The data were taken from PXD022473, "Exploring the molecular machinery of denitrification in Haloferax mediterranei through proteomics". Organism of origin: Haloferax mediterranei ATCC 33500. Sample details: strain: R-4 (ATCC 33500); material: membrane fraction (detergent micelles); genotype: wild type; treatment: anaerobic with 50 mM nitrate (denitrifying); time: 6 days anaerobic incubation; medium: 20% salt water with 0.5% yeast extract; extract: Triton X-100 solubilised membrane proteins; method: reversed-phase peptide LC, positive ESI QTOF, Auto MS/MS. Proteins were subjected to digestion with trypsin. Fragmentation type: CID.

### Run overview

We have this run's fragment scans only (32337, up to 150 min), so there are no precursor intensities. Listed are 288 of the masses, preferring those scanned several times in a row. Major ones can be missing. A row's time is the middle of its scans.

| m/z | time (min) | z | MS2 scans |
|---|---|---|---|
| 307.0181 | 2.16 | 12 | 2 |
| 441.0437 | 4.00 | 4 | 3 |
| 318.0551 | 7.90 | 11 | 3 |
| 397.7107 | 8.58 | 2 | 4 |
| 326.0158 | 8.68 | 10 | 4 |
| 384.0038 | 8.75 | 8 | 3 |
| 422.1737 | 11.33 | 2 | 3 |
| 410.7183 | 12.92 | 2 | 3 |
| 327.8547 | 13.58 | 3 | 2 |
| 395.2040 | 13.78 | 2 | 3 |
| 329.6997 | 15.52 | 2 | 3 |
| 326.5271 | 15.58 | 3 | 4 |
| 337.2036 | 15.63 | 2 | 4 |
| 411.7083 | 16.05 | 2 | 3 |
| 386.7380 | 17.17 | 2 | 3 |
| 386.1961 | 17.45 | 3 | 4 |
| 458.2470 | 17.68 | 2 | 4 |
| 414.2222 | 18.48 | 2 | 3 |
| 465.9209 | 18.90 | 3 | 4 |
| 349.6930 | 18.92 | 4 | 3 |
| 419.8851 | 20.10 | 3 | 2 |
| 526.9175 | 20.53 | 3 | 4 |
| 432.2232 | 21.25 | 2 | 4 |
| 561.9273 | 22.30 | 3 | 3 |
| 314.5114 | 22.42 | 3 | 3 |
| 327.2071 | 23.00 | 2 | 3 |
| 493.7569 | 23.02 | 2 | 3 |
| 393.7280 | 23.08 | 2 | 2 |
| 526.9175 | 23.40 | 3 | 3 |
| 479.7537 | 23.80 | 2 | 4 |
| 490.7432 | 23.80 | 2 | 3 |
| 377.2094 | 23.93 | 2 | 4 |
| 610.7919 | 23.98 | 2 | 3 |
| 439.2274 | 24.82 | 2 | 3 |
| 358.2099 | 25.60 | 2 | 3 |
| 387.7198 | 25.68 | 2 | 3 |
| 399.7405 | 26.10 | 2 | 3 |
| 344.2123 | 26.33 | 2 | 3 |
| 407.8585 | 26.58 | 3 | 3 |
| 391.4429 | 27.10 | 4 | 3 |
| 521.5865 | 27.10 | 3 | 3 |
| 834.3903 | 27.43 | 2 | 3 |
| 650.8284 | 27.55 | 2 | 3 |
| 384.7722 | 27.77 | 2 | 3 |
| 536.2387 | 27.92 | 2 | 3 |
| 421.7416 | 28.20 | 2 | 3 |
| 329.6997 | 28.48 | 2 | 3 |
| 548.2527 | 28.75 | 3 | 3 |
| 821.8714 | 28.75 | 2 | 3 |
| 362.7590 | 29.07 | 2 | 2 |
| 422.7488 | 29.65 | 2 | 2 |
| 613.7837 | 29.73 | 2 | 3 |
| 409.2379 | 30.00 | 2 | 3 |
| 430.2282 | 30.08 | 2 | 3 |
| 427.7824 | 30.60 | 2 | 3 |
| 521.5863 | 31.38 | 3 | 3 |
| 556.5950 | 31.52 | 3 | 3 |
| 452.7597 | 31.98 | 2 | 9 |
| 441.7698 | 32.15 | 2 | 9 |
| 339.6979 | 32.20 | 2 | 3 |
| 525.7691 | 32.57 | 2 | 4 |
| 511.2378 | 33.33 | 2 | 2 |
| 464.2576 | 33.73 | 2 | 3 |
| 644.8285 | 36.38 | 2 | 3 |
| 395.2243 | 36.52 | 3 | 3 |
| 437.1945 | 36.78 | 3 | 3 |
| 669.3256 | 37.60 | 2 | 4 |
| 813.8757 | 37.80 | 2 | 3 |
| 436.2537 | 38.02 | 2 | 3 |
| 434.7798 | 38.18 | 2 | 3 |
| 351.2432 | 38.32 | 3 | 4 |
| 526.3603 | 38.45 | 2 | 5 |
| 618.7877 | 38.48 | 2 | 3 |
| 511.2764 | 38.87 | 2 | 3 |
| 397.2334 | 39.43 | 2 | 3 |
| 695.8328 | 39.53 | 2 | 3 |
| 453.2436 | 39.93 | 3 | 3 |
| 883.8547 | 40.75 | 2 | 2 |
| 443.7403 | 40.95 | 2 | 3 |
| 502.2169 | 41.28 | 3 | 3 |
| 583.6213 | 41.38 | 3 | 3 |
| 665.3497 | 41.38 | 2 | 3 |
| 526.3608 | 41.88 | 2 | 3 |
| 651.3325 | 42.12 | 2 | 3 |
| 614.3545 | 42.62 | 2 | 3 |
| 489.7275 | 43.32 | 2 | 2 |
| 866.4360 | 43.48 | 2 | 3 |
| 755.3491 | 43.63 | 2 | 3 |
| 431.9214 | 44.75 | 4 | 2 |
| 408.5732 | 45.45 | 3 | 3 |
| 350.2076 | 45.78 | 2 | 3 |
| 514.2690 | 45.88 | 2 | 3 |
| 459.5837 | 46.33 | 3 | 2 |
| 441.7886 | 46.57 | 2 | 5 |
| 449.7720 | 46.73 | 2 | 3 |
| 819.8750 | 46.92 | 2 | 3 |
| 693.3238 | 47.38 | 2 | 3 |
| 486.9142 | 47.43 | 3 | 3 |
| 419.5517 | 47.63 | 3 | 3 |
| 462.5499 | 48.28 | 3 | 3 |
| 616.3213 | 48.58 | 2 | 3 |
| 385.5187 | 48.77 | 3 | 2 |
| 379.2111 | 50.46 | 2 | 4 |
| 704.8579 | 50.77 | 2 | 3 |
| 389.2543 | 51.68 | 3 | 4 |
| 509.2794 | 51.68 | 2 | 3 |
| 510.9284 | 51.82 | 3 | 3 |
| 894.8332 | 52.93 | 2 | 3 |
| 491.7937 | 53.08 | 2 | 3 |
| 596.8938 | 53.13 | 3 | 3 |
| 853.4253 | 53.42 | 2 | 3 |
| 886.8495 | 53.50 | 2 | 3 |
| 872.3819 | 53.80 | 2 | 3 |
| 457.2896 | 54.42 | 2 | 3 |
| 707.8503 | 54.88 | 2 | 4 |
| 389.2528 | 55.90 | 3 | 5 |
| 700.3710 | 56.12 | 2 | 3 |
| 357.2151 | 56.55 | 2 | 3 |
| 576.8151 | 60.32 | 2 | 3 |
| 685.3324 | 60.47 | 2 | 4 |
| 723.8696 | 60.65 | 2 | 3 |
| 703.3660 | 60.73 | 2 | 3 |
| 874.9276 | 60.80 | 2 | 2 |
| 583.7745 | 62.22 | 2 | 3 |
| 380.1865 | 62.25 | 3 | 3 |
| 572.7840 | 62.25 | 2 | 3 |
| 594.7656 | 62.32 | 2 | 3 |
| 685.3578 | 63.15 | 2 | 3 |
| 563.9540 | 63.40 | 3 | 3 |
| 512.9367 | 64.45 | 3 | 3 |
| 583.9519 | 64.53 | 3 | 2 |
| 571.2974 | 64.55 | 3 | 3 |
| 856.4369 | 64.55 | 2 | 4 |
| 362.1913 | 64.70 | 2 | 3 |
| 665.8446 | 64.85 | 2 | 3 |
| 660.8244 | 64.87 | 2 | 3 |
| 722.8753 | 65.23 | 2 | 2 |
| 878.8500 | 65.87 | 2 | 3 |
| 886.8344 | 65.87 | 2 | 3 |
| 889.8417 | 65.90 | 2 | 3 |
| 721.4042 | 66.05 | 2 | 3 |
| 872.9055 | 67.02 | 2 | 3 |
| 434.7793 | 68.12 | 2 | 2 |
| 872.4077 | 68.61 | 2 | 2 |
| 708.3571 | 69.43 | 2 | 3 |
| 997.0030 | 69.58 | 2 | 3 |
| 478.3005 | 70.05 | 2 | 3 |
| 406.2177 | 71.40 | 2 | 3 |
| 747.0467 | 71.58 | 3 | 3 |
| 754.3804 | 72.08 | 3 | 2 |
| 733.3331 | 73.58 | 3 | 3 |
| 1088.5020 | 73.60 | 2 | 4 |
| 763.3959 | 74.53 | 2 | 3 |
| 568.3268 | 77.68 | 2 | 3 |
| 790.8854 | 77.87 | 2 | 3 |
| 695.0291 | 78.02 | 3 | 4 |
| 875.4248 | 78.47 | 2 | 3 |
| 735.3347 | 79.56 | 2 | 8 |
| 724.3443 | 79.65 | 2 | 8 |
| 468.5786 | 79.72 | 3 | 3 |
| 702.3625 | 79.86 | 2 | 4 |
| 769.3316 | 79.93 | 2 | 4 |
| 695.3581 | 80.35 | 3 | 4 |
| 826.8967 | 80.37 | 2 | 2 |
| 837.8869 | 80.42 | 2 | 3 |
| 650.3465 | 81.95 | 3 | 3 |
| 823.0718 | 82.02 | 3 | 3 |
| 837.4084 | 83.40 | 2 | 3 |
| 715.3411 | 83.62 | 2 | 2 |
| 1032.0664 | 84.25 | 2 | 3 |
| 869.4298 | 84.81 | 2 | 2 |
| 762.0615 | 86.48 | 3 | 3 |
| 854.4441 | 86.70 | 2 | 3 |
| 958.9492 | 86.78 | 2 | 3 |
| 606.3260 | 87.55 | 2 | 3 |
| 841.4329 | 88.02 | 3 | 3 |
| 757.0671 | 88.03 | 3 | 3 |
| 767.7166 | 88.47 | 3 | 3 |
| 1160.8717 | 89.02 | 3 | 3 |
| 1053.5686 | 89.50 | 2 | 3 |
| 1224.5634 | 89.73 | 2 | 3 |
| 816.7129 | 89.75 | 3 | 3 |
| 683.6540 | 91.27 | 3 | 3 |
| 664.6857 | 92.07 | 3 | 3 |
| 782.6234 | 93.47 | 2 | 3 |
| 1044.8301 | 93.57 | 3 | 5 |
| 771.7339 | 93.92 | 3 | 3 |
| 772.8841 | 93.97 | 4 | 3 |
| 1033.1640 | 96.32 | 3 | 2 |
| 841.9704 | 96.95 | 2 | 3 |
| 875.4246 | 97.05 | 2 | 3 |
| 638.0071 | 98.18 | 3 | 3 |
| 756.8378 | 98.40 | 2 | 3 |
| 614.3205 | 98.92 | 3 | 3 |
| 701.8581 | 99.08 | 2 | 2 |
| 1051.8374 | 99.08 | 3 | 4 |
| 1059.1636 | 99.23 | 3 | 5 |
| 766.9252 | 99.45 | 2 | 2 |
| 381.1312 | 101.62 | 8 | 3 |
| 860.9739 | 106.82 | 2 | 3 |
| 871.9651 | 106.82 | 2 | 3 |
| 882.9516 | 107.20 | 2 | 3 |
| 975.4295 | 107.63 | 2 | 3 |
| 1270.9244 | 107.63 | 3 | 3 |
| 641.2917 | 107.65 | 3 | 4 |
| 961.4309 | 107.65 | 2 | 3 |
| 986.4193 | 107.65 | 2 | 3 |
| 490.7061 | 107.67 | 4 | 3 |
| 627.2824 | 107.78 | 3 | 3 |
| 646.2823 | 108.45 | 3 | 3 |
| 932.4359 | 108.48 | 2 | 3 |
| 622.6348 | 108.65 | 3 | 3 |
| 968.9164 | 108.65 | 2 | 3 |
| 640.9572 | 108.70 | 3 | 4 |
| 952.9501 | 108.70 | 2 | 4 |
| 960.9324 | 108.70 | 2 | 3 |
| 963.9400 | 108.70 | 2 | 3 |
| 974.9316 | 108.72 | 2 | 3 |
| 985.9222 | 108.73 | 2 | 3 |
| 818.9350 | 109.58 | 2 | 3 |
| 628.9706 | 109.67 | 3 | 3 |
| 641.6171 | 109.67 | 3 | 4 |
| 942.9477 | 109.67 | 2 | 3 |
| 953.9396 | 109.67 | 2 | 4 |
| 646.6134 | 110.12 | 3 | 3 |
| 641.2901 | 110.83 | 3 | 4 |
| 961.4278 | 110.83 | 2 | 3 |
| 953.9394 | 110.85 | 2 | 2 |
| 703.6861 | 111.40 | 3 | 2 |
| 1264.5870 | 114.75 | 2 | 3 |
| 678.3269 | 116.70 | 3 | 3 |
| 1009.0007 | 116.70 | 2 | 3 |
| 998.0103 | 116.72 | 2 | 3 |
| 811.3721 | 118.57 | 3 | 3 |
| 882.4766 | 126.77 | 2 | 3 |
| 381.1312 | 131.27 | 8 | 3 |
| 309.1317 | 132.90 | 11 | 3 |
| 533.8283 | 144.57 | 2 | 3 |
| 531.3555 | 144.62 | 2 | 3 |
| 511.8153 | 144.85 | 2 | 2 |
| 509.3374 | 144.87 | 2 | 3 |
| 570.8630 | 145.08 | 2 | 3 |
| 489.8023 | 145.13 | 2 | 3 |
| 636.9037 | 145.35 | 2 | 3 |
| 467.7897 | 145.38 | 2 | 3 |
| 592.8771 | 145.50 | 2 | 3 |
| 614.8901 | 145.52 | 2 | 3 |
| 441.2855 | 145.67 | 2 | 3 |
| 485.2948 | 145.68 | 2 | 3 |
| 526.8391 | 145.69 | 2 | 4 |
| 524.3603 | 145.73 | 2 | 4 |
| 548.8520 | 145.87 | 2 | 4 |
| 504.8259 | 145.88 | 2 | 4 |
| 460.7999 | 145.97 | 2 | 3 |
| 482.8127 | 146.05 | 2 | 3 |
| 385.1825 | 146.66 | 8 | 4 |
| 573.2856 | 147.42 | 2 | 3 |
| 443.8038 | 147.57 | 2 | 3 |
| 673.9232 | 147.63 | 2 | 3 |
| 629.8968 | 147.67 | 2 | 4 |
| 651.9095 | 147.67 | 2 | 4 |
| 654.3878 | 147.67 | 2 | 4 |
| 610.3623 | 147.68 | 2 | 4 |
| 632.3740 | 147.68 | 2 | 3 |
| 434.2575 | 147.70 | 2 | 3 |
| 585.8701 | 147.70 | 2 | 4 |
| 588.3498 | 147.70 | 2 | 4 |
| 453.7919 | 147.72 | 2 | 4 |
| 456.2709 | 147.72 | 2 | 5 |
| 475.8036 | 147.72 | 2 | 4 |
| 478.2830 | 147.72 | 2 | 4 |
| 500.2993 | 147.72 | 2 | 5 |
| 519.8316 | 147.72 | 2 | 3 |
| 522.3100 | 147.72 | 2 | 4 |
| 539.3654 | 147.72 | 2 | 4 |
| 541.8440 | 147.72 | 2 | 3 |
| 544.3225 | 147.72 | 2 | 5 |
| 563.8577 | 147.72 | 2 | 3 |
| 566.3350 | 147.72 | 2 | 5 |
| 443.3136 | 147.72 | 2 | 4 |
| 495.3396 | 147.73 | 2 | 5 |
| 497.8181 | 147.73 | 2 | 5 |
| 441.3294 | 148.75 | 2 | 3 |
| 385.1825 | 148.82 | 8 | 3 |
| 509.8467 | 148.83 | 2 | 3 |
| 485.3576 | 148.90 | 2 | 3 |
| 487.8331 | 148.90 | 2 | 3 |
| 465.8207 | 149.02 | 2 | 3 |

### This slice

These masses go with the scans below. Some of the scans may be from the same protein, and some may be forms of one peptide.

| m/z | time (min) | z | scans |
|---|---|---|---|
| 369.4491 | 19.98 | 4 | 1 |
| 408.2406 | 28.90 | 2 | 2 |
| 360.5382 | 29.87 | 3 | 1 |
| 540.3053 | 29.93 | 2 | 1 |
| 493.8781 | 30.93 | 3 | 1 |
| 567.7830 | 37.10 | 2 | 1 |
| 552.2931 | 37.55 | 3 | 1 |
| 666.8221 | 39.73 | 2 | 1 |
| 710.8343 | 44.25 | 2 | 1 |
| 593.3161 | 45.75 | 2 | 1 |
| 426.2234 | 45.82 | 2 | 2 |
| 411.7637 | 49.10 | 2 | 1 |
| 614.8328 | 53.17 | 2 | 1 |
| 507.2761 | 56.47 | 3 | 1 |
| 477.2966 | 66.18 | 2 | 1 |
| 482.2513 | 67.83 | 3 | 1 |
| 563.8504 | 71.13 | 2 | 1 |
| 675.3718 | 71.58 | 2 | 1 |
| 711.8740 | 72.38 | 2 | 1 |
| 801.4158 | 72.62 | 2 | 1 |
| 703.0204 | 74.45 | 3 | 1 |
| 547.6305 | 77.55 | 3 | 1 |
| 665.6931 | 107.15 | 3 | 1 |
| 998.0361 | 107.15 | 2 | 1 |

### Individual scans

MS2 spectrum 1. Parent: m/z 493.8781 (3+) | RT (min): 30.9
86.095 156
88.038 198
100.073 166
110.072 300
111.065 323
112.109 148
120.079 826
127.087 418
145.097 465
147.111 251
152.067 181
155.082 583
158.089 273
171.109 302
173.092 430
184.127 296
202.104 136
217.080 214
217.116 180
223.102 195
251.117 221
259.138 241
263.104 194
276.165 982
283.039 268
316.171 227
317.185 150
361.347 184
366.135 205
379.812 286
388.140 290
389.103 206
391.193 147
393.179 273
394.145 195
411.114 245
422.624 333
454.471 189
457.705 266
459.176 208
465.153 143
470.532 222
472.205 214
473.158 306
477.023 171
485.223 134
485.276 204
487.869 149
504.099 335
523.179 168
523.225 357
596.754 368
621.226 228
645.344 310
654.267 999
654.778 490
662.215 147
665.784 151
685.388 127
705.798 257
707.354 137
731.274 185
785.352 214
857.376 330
Fragment assignments:
* 276.17 = y2 +TR
* 391.19 = y3 +D
* 785.35 = y7
* 393.18 = y7²⁺
* 457.71 = y8²⁺ +E
* 523.23 = y9²⁺ +M
* 596.75 = y10²⁺ +F
* 654.27 = y11²⁺ +D
* 173.09 = b2 +AT
* 158.09 = y1-NH3
* 259.14 = y2-NH3
* 155.08 = b2-H2O
* 145.10 = a2
* 487.87 = p-H2O³⁺
* 394.15 = int DFM
* 88.04 = immonium D
* 110.07 = immonium H
* 120.08 = immonium F
Likeliest peptide: ATDFMEAHDADTR, 99%
Protein: D-lactate dehydrogenase (cytochrome) (glcD, I3R5I3)

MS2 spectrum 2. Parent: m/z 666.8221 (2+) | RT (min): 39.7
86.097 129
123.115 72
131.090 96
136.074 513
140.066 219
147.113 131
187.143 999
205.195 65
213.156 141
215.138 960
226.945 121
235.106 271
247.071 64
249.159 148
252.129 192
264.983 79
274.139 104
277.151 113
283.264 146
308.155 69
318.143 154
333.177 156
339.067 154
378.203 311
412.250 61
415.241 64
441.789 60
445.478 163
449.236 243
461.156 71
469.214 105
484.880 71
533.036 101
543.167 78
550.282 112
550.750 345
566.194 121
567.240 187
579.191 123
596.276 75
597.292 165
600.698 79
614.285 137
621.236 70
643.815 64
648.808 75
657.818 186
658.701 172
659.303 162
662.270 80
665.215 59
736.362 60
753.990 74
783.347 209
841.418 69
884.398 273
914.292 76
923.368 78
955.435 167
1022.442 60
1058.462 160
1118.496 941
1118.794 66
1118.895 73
Fragment assignments:
* 147.11 = y1 +K
* 597.29 = y5
* 783.35 = y7 +DA
* 884.40 = y8 +T
* 955.44 = y9 +A
* 1118.50 = y10 +Y
* 215.14 = b2 +TL
* 378.20 = b3 +Y
* 449.24 = b4 +A
* 550.28 = b5 +T
* 736.36 = b7 +DA
* 469.21 = y9-H2O²⁺
* 550.75 = y10-H2O²⁺
* 187.14 = a2
* 657.82 = p-H2O²⁺
* 235.11 = int YA
* 86.10 = immonium L/I
* 136.07 = immonium Y
Likeliest peptide: TLYATDASAYEK, 99%
Protein: D-lactate dehydrogenase (cytochrome) (glcD, I3R5I3)

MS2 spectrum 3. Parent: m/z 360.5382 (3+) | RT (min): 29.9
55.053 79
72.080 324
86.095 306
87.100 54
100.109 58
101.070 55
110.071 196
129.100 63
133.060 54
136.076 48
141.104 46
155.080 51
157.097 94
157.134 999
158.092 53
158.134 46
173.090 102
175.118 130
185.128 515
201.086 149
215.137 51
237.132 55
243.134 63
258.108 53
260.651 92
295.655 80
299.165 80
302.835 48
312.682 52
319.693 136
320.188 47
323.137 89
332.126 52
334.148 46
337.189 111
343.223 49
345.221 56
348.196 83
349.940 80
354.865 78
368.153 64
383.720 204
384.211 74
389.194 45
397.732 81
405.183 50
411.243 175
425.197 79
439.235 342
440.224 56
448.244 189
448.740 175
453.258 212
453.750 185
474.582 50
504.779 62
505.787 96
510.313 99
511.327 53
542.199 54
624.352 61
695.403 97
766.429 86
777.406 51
Fragment assignments:
* 175.12 = y1 +R
* 411.24 = y3 +HV
* 510.31 = y4 +V
* 624.35 = y5 +N
* 312.68 = y5²⁺
* 695.40 = y6 +A
* 348.20 = y6²⁺
* 766.43 = y7 +A
* 383.72 = y7²⁺
* 448.24 = y8²⁺ +E
* 504.78 = y9²⁺ +L
* 185.13 = b2 +AL
* 158.09 = y1-NH3
* 439.24 = y8-H2O²⁺
* 157.13 = a2
* 354.87 = p-NH3³⁺
* 173.09 = int EA-CO
* 201.09 = int EA
* 215.14 = int LE-CO
* 237.13 = int VH
* 243.13 = int LE
* 72.08 = immonium V
* 86.10 = immonium L/I
* 110.07 = immonium H
* 87.10 = immonium L/I isotope
Likeliest peptide: ALEAANVHVR, 99%
Protein: D-lactate dehydrogenase (cytochrome) (glcD, I3R5I3)

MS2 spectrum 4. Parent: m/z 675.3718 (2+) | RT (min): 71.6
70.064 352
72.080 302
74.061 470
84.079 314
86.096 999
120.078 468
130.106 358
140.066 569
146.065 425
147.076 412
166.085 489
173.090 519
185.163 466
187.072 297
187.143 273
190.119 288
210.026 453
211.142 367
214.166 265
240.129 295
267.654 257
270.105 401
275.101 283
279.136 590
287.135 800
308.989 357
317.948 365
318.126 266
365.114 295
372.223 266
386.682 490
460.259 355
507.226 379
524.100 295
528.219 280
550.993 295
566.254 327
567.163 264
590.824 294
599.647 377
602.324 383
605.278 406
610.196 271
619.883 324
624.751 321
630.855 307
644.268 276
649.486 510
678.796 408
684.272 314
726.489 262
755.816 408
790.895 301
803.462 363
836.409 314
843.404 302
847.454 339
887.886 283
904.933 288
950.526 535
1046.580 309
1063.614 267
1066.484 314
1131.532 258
Fragment assignments: none
Likeliest peptide: unidentified

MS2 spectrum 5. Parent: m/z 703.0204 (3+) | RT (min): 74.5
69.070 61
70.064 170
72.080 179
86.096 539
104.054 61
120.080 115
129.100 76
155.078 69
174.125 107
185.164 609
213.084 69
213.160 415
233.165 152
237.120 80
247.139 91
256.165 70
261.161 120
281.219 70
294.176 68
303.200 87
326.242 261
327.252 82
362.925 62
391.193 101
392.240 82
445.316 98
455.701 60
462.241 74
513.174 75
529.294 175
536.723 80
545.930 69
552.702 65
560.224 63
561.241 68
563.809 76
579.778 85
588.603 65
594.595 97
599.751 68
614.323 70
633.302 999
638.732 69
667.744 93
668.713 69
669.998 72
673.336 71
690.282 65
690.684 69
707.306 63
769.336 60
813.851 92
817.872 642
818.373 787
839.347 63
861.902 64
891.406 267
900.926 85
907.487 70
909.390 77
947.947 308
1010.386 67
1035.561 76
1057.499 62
Fragment assignments:
* 303.20 = y3 +VGK
* 529.29 = y5 +PE
* 1057.50 = y9
* 579.78 = y10²⁺ +T
* 817.87 = y14²⁺
* 891.41 = y15²⁺ +F
* 947.95 = y16²⁺ +L
* 670.00 = y17³⁺ +L
* 213.16 = b2 +VL
* 326.24 = b3 +L
* 185.16 = a2
* 213.08 = int PD
* 70.06 = immonium P
* 72.08 = immonium V
* 86.10 = immonium L/I
* 120.08 = immonium F
* 818.37 = y14²⁺ isotope
Likeliest peptide: VLLFPDTYTNYNHPEVGK, 90%
Protein: D-lactate dehydrogenase (cytochrome) (glcD, I3R5I3)

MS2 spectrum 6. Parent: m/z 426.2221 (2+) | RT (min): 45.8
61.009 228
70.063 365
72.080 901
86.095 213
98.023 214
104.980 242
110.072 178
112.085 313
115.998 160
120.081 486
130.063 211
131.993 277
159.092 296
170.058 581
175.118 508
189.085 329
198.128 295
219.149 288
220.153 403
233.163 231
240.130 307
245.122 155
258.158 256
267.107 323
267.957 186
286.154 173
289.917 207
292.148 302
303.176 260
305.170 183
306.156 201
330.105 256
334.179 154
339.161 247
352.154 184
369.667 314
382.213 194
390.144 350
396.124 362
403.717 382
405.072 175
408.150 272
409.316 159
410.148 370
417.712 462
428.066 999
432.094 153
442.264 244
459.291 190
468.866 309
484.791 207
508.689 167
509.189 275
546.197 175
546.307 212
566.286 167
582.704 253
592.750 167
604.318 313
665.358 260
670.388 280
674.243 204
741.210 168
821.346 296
Fragment assignments: none
Likeliest peptide: no reliable match

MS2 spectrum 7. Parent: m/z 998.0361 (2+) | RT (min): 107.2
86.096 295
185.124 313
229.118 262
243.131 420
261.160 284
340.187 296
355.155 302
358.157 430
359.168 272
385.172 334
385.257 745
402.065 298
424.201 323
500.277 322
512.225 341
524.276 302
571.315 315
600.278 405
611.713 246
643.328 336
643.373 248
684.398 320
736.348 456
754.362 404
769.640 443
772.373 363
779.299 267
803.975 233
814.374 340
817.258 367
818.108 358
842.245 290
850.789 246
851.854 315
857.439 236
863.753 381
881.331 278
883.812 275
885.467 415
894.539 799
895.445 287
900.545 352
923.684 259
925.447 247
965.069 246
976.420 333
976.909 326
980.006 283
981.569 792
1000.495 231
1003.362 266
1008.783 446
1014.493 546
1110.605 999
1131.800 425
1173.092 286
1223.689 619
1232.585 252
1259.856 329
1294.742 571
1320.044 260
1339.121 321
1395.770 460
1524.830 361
Fragment assignments:
* 385.26 = y3 +PLR
* 500.28 = y4 +D
* 571.32 = y5 +A
* 684.40 = y6 +I
* 894.54 = y8 +PI
* 981.57 = y9 +S
* 1110.61 = y10 +E
* 1223.69 = y11 +L
* 1294.74 = y12 +A
* 1395.77 = y13 +T
* 1524.83 = y14 +E
* 243.13 = b2 +EI
* 358.16 = b3 +D
* 600.28 = b5 +IE
* 772.37 = b7 +TA
* 885.47 = b8 +L
* 1014.49 = b9 +E
* 754.36 = b7-H2O
* 229.12 = int ID
* 86.10 = immonium L/I
Likeliest peptide: EIDIETALESPIIADPLR, 98%
Protein: 3-ketoacyl-CoA thiolase (bktBa, I3RA72)

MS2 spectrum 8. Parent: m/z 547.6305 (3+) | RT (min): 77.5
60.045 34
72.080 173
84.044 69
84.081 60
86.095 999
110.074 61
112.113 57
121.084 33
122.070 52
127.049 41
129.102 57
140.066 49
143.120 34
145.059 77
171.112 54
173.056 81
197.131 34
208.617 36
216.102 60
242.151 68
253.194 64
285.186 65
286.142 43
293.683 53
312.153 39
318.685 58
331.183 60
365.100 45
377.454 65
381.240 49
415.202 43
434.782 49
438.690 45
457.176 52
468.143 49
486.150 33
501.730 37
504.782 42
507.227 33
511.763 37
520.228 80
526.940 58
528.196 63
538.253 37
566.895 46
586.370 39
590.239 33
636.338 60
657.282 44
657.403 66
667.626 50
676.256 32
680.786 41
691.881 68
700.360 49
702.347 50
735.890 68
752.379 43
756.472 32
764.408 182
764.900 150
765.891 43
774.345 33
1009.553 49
Fragment assignments:
* 586.37 = y6
* 293.68 = y6²⁺
* 657.40 = y7 +A
* 756.47 = y8 +V
* 504.78 = y10²⁺ +HD
* 700.36 = y13²⁺ +EYV
* 735.89 = y14²⁺ +A
* 764.41 = y15²⁺ +G
* 171.11 = b2 +IG
* 242.15 = b3 +A
* 752.38 = b7-H2O
* 143.12 = a2
* 286.14 = int DVA
* 72.08 = immonium V
* 84.04 = immonium E-H2O
* 86.10 = immonium L/I
* 110.07 = immonium H
Likeliest peptide: IGAEYVHDVAAGLGLR, 90%
Protein: DUF8116 domain-containing protein (HFX_0585, I3R250)

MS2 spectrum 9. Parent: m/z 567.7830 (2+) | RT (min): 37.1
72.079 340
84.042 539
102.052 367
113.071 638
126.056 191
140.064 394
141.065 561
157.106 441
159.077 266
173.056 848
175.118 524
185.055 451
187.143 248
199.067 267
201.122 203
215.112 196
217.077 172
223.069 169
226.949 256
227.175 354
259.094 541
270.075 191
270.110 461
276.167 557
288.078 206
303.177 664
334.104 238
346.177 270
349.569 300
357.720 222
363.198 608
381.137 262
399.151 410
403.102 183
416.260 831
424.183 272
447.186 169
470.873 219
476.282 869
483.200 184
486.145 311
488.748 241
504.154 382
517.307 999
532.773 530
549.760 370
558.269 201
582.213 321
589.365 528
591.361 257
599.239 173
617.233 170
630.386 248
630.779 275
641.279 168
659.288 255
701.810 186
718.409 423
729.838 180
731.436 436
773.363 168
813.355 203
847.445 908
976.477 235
Fragment assignments:
* 175.12 = y1 +R
* 276.17 = y2 +T
* 363.20 = y3 +S
* 476.28 = y4 +L
* 589.37 = y5 +I
* 718.41 = y6 +E
* 847.45 = y7 +E
* 488.75 = y8²⁺ +E
* 159.08 = b2 +AS
* 659.29 = b6
* 157.11 = y1-H2O
* 141.07 = b2-H2O
* 270.11 = b3-H2O
* 399.15 = b4-H2O
* 641.28 = b6-H2O
Likeliest peptide: ASEEEILSTR, 99%
Protein: D-lactate dehydrogenase (cytochrome) (glcD, I3R5I3)

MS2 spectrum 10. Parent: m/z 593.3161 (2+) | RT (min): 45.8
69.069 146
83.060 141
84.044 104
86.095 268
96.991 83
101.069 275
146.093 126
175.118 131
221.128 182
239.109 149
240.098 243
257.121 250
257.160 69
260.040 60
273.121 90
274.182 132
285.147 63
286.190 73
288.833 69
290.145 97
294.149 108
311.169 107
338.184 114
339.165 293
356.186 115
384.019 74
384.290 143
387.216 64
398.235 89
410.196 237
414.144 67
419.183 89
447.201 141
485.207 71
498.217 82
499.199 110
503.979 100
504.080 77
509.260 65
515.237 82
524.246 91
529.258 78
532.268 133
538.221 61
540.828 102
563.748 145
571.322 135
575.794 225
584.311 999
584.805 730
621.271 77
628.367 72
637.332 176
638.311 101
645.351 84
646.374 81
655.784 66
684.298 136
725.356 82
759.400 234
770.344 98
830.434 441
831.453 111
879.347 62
Fragment assignments:
* 175.12 = y1 +R
* 290.15 = y2 +D
* 419.18 = y3 +E
* 532.27 = y4 +I
* 645.35 = y5 +L
* 759.40 = y6 +N
* 830.43 = y7 +A
* 257.12 = b2 +QQ
* 356.19 = b3 +V
* 273.12 = y2-NH3
* 515.24 = y4-NH3
* 239.11 = b2-H2O
* 240.10 = b2-NH3
* 338.18 = b3-H2O
* 339.17 = b3-NH3
* 410.20 = b4-NH3
* 524.25 = b5-NH3
* 637.33 = b6-NH3
* 101.07 = a1
* 584.31 = p-H2O²⁺
* 584.81 = p-NH3²⁺
* 398.24 = int VANL
* 84.04 = immonium E-H2O
* 86.10 = immonium L/I
Likeliest peptide: QQVANLIEDR, 99%
Protein: D-lactate dehydrogenase (cytochrome) (glcD, I3R5I3)

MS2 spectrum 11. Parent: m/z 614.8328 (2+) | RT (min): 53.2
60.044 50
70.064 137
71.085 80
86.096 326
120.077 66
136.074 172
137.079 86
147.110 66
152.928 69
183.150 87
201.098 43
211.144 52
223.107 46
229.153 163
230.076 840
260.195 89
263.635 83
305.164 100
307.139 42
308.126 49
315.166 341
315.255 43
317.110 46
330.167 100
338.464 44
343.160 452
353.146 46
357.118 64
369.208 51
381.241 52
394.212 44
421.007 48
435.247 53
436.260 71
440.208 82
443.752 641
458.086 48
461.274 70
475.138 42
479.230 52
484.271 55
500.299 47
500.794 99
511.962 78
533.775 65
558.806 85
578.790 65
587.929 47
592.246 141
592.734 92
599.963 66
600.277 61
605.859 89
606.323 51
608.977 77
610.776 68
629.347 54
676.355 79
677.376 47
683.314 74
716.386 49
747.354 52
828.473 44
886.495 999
Fragment assignments:
* 147.11 = y1 +K
* 260.20 = y2 +L
* 461.27 = y5 +SGG
* 676.36 = y7 +NT
* 886.50 = y9 +PI
* 443.75 = y9²⁺
* 500.30 = y10²⁺ +L
* 230.08 = b3 +DGG
* 343.16 = b4 +L
* 440.21 = b5 +P
* 330.17 = y7-NH3²⁺
* 435.25 = y9-NH3²⁺
* 315.17 = a4
* 606.32 = p-NH3²⁺
* 183.15 = int LP-CO
* 211.14 = int LP
* 60.04 = immonium S
* 70.06 = immonium P
* 86.10 = immonium L/I
Likeliest peptide: DGGLPINTSGGLK, 99%
Protein: 3-ketoacyl-CoA thiolase (bktBa, I3RA72)

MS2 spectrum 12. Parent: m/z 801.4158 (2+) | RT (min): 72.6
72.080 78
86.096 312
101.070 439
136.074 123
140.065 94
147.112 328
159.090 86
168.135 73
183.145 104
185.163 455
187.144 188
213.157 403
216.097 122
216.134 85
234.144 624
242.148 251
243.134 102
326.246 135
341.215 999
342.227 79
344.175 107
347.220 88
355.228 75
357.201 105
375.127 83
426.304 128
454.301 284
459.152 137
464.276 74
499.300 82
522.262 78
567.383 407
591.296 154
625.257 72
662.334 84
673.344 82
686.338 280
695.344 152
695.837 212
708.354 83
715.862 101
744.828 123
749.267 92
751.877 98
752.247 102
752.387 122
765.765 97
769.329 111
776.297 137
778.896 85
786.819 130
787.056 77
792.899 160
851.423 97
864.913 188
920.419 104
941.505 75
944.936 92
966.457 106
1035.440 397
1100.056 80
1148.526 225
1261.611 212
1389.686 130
Fragment assignments:
* 147.11 = y1 +K
* 234.14 = y2 +S
* 591.30 = y5 +DEI
* 662.33 = y6 +A
* 920.42 = y8 +EE
* 1035.44 = y9 +D
* 1148.53 = y10 +L
* 1261.61 = y11 +I
* 1389.69 = y12 +Q
* 695.34 = y12²⁺
* 751.88 = y13²⁺ +L
* 213.16 = b2 +VL
* 341.22 = b3 +Q
* 454.30 = b4 +I
* 567.38 = b5 +L
* 216.13 = y2-H2O
* 686.34 = y12-H2O²⁺
* 185.16 = a2
* 426.30 = a4
* 792.90 = p-NH3²⁺
* 242.15 = int LQ
* 243.13 = int EI
* 72.08 = immonium V
* 86.10 = immonium L/I
* 101.07 = immonium Q
Likeliest peptide: VLQILDEEADEISK, 99%
Protein: D-lactate dehydrogenase (cytochrome) (glcD, I3R5I3)

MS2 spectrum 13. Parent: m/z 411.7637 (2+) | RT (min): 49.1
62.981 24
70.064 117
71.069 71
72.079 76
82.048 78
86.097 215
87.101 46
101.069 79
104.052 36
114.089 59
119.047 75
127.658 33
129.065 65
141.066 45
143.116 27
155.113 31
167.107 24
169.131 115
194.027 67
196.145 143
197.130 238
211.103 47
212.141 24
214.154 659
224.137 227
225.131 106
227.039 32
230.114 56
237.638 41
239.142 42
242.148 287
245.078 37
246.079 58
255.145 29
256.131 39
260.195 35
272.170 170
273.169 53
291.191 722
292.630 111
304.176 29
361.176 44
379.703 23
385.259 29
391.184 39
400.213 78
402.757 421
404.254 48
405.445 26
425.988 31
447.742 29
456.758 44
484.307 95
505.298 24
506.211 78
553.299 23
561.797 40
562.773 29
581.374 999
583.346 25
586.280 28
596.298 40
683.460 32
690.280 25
Fragment assignments:
* 272.17 = y2 +PR
* 581.37 = y5 +PVL
* 291.19 = y5²⁺
* 242.15 = b2 +QI
* 255.15 = y2-NH3
* 224.14 = b2-H2O
* 101.07 = a1
* 214.15 = a2
* 402.76 = p-H2O²⁺
* 70.06 = immonium P
* 72.08 = immonium V
* 86.10 = immonium L/I
* 87.10 = immonium L/I isotope
Likeliest peptide: QIPVLPR, 70%; or other, 30%
Protein: D-lactate dehydrogenase (cytochrome) (glcD, I3R5I3), if the peptide is right

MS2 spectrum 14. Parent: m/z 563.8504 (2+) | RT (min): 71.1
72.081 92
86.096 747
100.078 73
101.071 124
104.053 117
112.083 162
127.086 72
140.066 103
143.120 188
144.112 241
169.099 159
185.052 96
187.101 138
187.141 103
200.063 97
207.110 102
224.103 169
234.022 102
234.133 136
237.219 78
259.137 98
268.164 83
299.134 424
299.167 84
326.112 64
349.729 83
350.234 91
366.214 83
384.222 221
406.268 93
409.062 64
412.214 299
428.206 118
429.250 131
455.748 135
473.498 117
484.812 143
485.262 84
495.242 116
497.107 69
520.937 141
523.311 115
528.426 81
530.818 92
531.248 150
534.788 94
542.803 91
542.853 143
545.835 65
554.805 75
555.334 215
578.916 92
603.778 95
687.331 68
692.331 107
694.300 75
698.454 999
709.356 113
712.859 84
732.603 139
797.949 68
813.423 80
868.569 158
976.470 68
Fragment assignments: none
Likeliest peptide: unassigned

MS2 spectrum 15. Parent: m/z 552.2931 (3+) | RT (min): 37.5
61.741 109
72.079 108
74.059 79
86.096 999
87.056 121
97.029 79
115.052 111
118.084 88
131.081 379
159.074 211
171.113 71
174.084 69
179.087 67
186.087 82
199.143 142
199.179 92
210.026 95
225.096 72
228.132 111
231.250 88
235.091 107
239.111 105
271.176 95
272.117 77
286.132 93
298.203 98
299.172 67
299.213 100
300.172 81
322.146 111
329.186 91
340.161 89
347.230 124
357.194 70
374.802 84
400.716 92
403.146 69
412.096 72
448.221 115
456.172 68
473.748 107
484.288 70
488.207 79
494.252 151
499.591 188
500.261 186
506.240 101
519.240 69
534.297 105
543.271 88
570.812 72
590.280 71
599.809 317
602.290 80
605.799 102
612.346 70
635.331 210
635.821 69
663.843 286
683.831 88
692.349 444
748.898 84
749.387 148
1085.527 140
Fragment assignments:
* 74.06 = y1²⁺ +K
* 347.23 = y3 +SL
* 484.29 = y4 +H
* 612.35 = y6 +GA
* 357.19 = y7²⁺ +T
* 400.72 = y8²⁺ +S
* 1085.53 = y11 +GNN
* 543.27 = y11²⁺
* 599.81 = y12²⁺ +I
* 635.33 = y13²⁺ +A
* 663.84 = y14²⁺ +G
* 692.35 = y15²⁺ +G
* 748.90 = y16²⁺ +L
* 159.07 = b2 +SA
* 329.19 = b4 +LG
* 506.24 = y10-NH3²⁺
* 683.83 = y15-NH3²⁺
* 131.08 = a2
* 115.05 = int GG
* 171.11 = int LG
* 186.09 = int GGA
* 225.10 = int HS
* 228.13 = int LGG
* 299.17 = int ALGG
* 86.10 = immonium L/I
* 87.06 = immonium N
Likeliest peptide: SALGGAIGNNSTGAHSLK, 90%
Protein: D-lactate dehydrogenase (cytochrome) (glcD, I3R5I3)

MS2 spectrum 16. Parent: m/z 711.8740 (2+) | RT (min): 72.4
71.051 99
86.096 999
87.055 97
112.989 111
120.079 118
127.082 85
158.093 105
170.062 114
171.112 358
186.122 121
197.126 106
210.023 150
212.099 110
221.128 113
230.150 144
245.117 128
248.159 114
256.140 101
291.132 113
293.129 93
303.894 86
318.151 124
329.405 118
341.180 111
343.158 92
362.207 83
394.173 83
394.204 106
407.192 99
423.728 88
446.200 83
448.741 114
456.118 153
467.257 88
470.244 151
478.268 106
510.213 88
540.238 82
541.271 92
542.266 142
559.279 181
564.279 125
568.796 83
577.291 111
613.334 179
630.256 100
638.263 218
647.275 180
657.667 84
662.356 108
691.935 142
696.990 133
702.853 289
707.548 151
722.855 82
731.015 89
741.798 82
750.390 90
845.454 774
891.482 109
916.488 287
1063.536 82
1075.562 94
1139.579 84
Fragment assignments:
* 248.16 = y2 +TK
* 564.28 = y5 +NAM
* 845.45 = y8 +PLA
* 916.49 = y9 +A
* 171.11 = b2 +LG
* 577.29 = b6
* 341.18 = b4-H2O
* 559.28 = b6-H2O
* 230.15 = a3
* 702.85 = p-NH3²⁺
* 407.19 = int STFA
* 467.26 = int PLANA
* 86.10 = immonium L/I
* 87.06 = immonium N
* 120.08 = immonium F
Likeliest peptide: LGSTFAPLANAMTK via the M+1 peak, 65%; or other, 35%
Protein: D-lactate dehydrogenase (cytochrome) (glcD, I3R5I3), if the peptide is right

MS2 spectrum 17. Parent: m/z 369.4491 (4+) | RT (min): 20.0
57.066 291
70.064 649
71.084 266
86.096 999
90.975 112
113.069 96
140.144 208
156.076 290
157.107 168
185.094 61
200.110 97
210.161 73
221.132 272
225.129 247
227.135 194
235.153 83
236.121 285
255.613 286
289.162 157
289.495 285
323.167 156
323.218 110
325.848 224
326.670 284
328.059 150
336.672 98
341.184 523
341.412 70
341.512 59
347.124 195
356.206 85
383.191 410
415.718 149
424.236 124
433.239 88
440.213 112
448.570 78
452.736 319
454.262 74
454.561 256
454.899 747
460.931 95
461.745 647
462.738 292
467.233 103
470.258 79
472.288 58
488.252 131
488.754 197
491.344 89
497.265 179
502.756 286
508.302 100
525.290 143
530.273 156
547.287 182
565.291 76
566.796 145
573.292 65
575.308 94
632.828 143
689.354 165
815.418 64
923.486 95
Fragment assignments:
* 433.24 = y8²⁺
* 289.16 = y8³⁺
* 461.75 = y9²⁺ +G
* 497.27 = y10²⁺ +A
* 575.31 = y12²⁺ +GV
* 632.83 = y13²⁺ +D
* 454.56 = y14³⁺ +P
* 383.19 = b4
* 424.24 = y8-H2O²⁺
* 452.74 = y9-H2O²⁺
* 488.25 = y10-H2O²⁺
* 488.75 = y10-NH3²⁺
* 566.80 = y12-NH3²⁺
* 440.21 = int PDGVA
* 70.06 = immonium P
* 86.10 = immonium L/I
Likeliest peptide: IPDGVAGSGRPPHSK, 98%
Protein: D-lactate dehydrogenase (cytochrome) (glcD, I3R5I3)

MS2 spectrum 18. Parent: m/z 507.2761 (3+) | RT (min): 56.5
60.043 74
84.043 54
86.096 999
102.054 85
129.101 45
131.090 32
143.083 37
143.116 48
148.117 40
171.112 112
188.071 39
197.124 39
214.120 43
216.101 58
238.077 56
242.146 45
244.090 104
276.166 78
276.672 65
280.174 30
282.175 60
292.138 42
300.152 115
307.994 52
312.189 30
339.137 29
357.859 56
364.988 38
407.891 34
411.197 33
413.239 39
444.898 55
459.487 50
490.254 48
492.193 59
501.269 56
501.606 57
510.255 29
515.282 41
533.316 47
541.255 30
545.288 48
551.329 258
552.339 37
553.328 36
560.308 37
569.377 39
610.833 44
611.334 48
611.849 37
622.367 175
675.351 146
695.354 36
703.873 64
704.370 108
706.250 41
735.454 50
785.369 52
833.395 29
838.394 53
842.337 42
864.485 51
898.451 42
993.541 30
Fragment assignments:
* 551.33 = y5
* 276.17 = y5²⁺
* 622.37 = y6 +A
* 735.45 = y7 +L
* 864.49 = y8 +E
* 993.54 = y9 +E
* 610.83 = y11²⁺ +LN
* 675.35 = y12²⁺ +E
* 703.87 = y13²⁺ +G
* 171.11 = b2 +LG
* 300.15 = b3 +E
* 413.24 = b4 +L
* 785.37 = b7 +NEE
* 898.45 = b8 +L
* 129.10 = y1-H2O
* 545.29 = y10-H2O²⁺
* 695.35 = y13-NH3²⁺
* 510.26 = b5-NH3
* 143.12 = a2
* 501.27 = p-H2O³⁺
* 501.61 = p-NH3³⁺
* 244.09 = int NE
* 292.14 = int PHG
* 86.10 = immonium L/I
* 102.05 = immonium E
* 611.33 = y11²⁺ isotope
* 704.37 = y13²⁺ isotope
Likeliest peptide: LGELNEELAPHGLK, 99%
Protein: D-lactate dehydrogenase (cytochrome) (glcD, I3R5I3)

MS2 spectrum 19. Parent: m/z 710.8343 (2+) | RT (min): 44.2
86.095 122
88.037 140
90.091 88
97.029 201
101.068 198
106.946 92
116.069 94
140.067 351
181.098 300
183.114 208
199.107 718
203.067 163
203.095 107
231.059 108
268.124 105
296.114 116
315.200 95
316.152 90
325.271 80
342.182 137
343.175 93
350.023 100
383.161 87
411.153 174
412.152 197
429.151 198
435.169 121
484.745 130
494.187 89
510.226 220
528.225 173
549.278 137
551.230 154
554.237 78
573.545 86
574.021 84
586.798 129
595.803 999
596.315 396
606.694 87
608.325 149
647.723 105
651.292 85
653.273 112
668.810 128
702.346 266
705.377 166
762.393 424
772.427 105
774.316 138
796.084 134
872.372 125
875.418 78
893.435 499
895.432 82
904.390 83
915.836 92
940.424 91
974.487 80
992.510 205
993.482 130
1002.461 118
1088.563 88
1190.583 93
Fragment assignments:
* 549.28 = y5
* 705.38 = y7 +GV
* 762.39 = y8 +G
* 893.44 = y9 +M
* 992.51 = y10 +V
* 1190.58 = y12 +PT
* 595.80 = y12²⁺
* 231.06 = b2 +DD
* 429.15 = b4 +PT
* 528.23 = b5 +V
* 872.37 = b9
* 875.42 = y9-H2O
* 974.49 = y10-H2O
* 586.80 = y12-H2O²⁺
* 411.15 = b4-H2O
* 88.04 = a1
* 203.07 = a2
Likeliest peptide: DDPTVMGGVVESSK, 90%
Protein: 3-ketoacyl-CoA thiolase (bktBa, I3RA72)

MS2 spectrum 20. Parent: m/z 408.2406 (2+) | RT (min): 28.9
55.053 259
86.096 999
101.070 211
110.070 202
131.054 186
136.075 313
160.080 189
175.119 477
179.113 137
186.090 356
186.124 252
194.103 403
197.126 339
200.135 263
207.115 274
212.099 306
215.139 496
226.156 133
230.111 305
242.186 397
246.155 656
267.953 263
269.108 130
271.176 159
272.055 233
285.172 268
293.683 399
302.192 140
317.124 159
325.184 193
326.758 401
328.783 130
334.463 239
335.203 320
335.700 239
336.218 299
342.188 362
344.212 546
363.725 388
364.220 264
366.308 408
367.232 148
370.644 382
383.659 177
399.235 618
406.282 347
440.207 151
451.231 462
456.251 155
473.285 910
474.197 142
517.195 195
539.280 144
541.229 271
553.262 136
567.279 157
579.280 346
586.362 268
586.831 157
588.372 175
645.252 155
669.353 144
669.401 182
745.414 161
Fragment assignments:
* 175.12 = y1 +R
* 246.16 = y2 +A
* 473.29 = y4 +NL
* 586.36 = y5 +I
* 293.68 = y5²⁺
* 344.21 = y6²⁺ +T
* 230.11 = b3 +AGT
* 456.25 = y4-NH3
* 285.17 = y5-NH3²⁺
* 669.40 = y6-H2O
* 335.20 = y6-H2O²⁺
* 335.70 = y6-NH3²⁺
* 212.10 = b3-H2O
* 325.18 = b4-H2O
* 440.21 = b5-NH3
* 101.07 = a2
* 399.24 = p-H2O²⁺
* 86.10 = immonium L/I
Likeliest peptide: AGTINLAR, 98%
Protein: D-lactate dehydrogenase (cytochrome) (glcD, I3R5I3)

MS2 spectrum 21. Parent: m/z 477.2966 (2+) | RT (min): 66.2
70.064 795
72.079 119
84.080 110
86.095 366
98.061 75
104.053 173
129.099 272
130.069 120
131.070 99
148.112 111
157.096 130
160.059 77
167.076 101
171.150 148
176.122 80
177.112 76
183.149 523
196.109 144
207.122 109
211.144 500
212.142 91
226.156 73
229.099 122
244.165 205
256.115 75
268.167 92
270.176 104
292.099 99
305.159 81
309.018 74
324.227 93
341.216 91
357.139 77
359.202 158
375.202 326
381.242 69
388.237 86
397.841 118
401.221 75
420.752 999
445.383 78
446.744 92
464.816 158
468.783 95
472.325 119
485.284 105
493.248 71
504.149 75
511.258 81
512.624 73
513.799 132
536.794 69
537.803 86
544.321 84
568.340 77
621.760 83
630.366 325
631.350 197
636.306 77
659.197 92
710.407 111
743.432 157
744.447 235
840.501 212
Fragment assignments:
* 244.17 = y2 +PK
* 375.20 = y3 +M
* 630.37 = y6 +GVV
* 840.50 = y8 +PI
* 420.75 = y8²⁺
* 211.14 = b2 +LP
* 324.23 = b3 +I
* 226.16 = y2-H2O
* 183.15 = a2
* 468.78 = p-NH3²⁺
* 157.10 = int GV
* 229.10 = int MP
* 268.17 = int PIG
* 70.06 = immonium P
* 72.08 = immonium V
* 84.08 = immonium K-NH3
* 86.10 = immonium L/I
* 104.05 = immonium M
Likeliest peptide: LPIGVVMPK, 98%
Protein: D-lactate dehydrogenase (cytochrome) (glcD, I3R5I3)

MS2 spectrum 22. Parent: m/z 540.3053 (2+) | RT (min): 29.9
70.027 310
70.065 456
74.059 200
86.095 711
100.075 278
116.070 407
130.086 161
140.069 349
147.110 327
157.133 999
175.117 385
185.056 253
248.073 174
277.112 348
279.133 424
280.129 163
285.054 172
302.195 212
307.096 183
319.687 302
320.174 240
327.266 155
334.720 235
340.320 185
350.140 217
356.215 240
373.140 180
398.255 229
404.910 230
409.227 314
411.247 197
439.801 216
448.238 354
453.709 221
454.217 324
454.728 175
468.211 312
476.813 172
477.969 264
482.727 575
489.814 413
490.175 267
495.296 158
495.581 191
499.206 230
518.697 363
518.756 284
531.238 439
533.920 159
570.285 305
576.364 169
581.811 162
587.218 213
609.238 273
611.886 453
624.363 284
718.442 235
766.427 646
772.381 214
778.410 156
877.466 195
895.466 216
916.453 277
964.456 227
The same neutral mass as scan 3, at another charge and at about the same time. Recurring here: that scan's y1, y3, y5, y7 and y8²⁺.
Fragment assignments:
* 175.12 = y1 +R
* 411.25 = y3 +HV
* 624.36 = y5 +NV
* 766.43 = y7 +AA
* 895.47 = y8 +E
* 448.24 = y8²⁺
* 570.29 = b6
* 877.47 = y8-H2O
* 157.13 = a2
* 86.10 = immonium L/I
Likeliest peptide: ALEAANVHVR, 90%
Protein: D-lactate dehydrogenase (cytochrome) (glcD, I3R5I3)

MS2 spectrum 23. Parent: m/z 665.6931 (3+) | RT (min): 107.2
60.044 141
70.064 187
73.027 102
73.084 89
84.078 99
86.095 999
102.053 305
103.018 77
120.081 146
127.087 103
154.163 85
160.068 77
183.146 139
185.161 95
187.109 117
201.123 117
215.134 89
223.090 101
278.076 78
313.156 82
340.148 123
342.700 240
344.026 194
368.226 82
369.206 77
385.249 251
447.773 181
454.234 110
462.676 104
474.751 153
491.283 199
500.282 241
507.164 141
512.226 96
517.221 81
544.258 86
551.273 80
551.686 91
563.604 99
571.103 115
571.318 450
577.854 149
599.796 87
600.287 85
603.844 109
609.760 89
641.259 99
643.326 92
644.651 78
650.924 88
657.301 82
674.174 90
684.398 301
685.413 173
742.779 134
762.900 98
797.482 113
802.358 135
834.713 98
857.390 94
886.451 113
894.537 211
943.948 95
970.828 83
The same neutral mass as scan 7, at another charge and at about the same time. Recurring here: that scan's b5, y3, y4, y5, y6 and y8.
Fragment assignments:
* 385.25 = y3 +PLR
* 500.28 = y4 +D
* 571.32 = y5 +A
* 684.40 = y6 +I
* 342.70 = y6²⁺
* 797.48 = y7 +I
* 894.54 = y8 +P
* 447.77 = y8²⁺
* 491.28 = y9²⁺ +S
* 762.90 = y14²⁺
* 600.29 = b5
* 368.23 = y3-NH3
* 603.84 = y11-NH3²⁺
* 340.15 = b3-H2O
* 102.05 = a1
* 215.13 = a2
* 60.04 = immonium S
* 70.06 = immonium P
* 86.10 = immonium L/I
Likeliest peptide: EIDIETALESPIIADPLR, 90%
Protein: 3-ketoacyl-CoA thiolase (bktBa, I3RA72)

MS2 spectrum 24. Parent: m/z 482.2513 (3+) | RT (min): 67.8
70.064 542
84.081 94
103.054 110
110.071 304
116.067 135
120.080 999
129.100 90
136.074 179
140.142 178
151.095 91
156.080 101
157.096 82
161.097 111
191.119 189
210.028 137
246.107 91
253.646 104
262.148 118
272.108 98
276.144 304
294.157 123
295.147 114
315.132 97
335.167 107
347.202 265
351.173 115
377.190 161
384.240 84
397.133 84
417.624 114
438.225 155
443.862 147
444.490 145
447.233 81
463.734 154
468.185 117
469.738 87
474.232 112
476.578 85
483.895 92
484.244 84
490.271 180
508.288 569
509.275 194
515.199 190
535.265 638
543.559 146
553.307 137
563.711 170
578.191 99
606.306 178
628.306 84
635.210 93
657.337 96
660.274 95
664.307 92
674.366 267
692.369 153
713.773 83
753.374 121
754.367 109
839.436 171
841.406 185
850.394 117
Fragment assignments:
* 347.20 = y3 +TAR
* 535.27 = y5 +GM
* 606.31 = y6 +A
* 753.37 = y7 +F
* 377.19 = y7²⁺
* 294.16 = b3 +HGV
* 508.29 = b5 +TL
* 692.37 = b7 +PS
* 839.44 = b8 +F
* 484.24 = b10²⁺ +AG
* 295.15 = y6-NH3²⁺
* 276.14 = b3-H2O
* 490.27 = b5-H2O
* 674.37 = b7-H2O
* 476.58 = p-NH3³⁺
* 157.10 = int GV
* 70.06 = immonium P
* 110.07 = immonium H
* 120.08 = immonium F
Likeliest peptide: HGVTLPSFAGMTAR, 99%
Protein: 3-ketoacyl-CoA thiolase (bktBa, I3RA72)

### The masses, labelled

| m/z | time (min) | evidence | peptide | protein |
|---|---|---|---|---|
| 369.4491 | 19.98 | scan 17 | IPDGVAGSGRPPHSK | glcD |
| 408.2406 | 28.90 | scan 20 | AGTINLAR | glcD |
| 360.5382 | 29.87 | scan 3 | ALEAANVHVR | glcD |
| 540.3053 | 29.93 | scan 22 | ALEAANVHVR | glcD |
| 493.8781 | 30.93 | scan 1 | ATDFMEAHDADTR | glcD |
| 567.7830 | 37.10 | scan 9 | ASEEEILSTR | glcD |
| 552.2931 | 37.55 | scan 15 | SALGGAIGNNSTGAHSLK | glcD |
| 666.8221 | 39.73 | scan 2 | TLYATDASAYEK | glcD |
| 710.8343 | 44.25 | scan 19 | DDPTVMGGVVESSK | bktBa |
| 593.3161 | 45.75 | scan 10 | QQVANLIEDR | glcD |
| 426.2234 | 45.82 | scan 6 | unassigned | - |
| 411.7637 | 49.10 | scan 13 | QIPVLPR (uncertain) | glcD, if the peptide is right |
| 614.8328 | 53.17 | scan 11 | DGGLPINTSGGLK | bktBa |
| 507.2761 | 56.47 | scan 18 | LGELNEELAPHGLK | glcD |
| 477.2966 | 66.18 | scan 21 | LPIGVVMPK | glcD |
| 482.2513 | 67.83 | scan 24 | HGVTLPSFAGMTAR | bktBa |
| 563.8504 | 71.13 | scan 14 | unassigned | - |
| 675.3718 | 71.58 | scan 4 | unassigned | - |
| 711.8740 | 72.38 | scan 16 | LGSTFAPLANAMTK via the M+1 peak (uncertain) | glcD, if the peptide is right |
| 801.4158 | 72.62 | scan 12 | VLQILDEEADEISK | glcD |
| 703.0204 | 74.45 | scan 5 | VLLFPDTYTNYNHPEVGK | glcD |
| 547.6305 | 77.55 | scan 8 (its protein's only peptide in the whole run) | IGAEYVHDVAAGLGLR | DUF8116 domain-containing protein (I3R250) (rests on one peptide) |
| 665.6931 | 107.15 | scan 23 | EIDIETALESPIIADPLR | bktBa |
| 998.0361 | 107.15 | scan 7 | EIDIETALESPIIADPLR | bktBa |

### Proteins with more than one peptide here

- Scans 1, 2, 3, 5, 9, 10, 12, 15, 17, 18, 20, 21 and 22: 12 peptides of D-lactate dehydrogenase (cytochrome) (glcD, I3R5I3). These scans cover residues 50-70, 136-149, 160-177, 226-239, 278-285, 385-394, 419-431, 640-649, 792-809 and 814-838 of its 1026 residues. Scans 13 and 16 may belong here too.
- Scans 7, 11, 19, 23 and 24: 4 peptides of 3-ketoacyl-CoA thiolase (bktBa, I3RA72). These scans cover residues 136-149, 184-201, 249-262 and 315-327 of its 383 residues.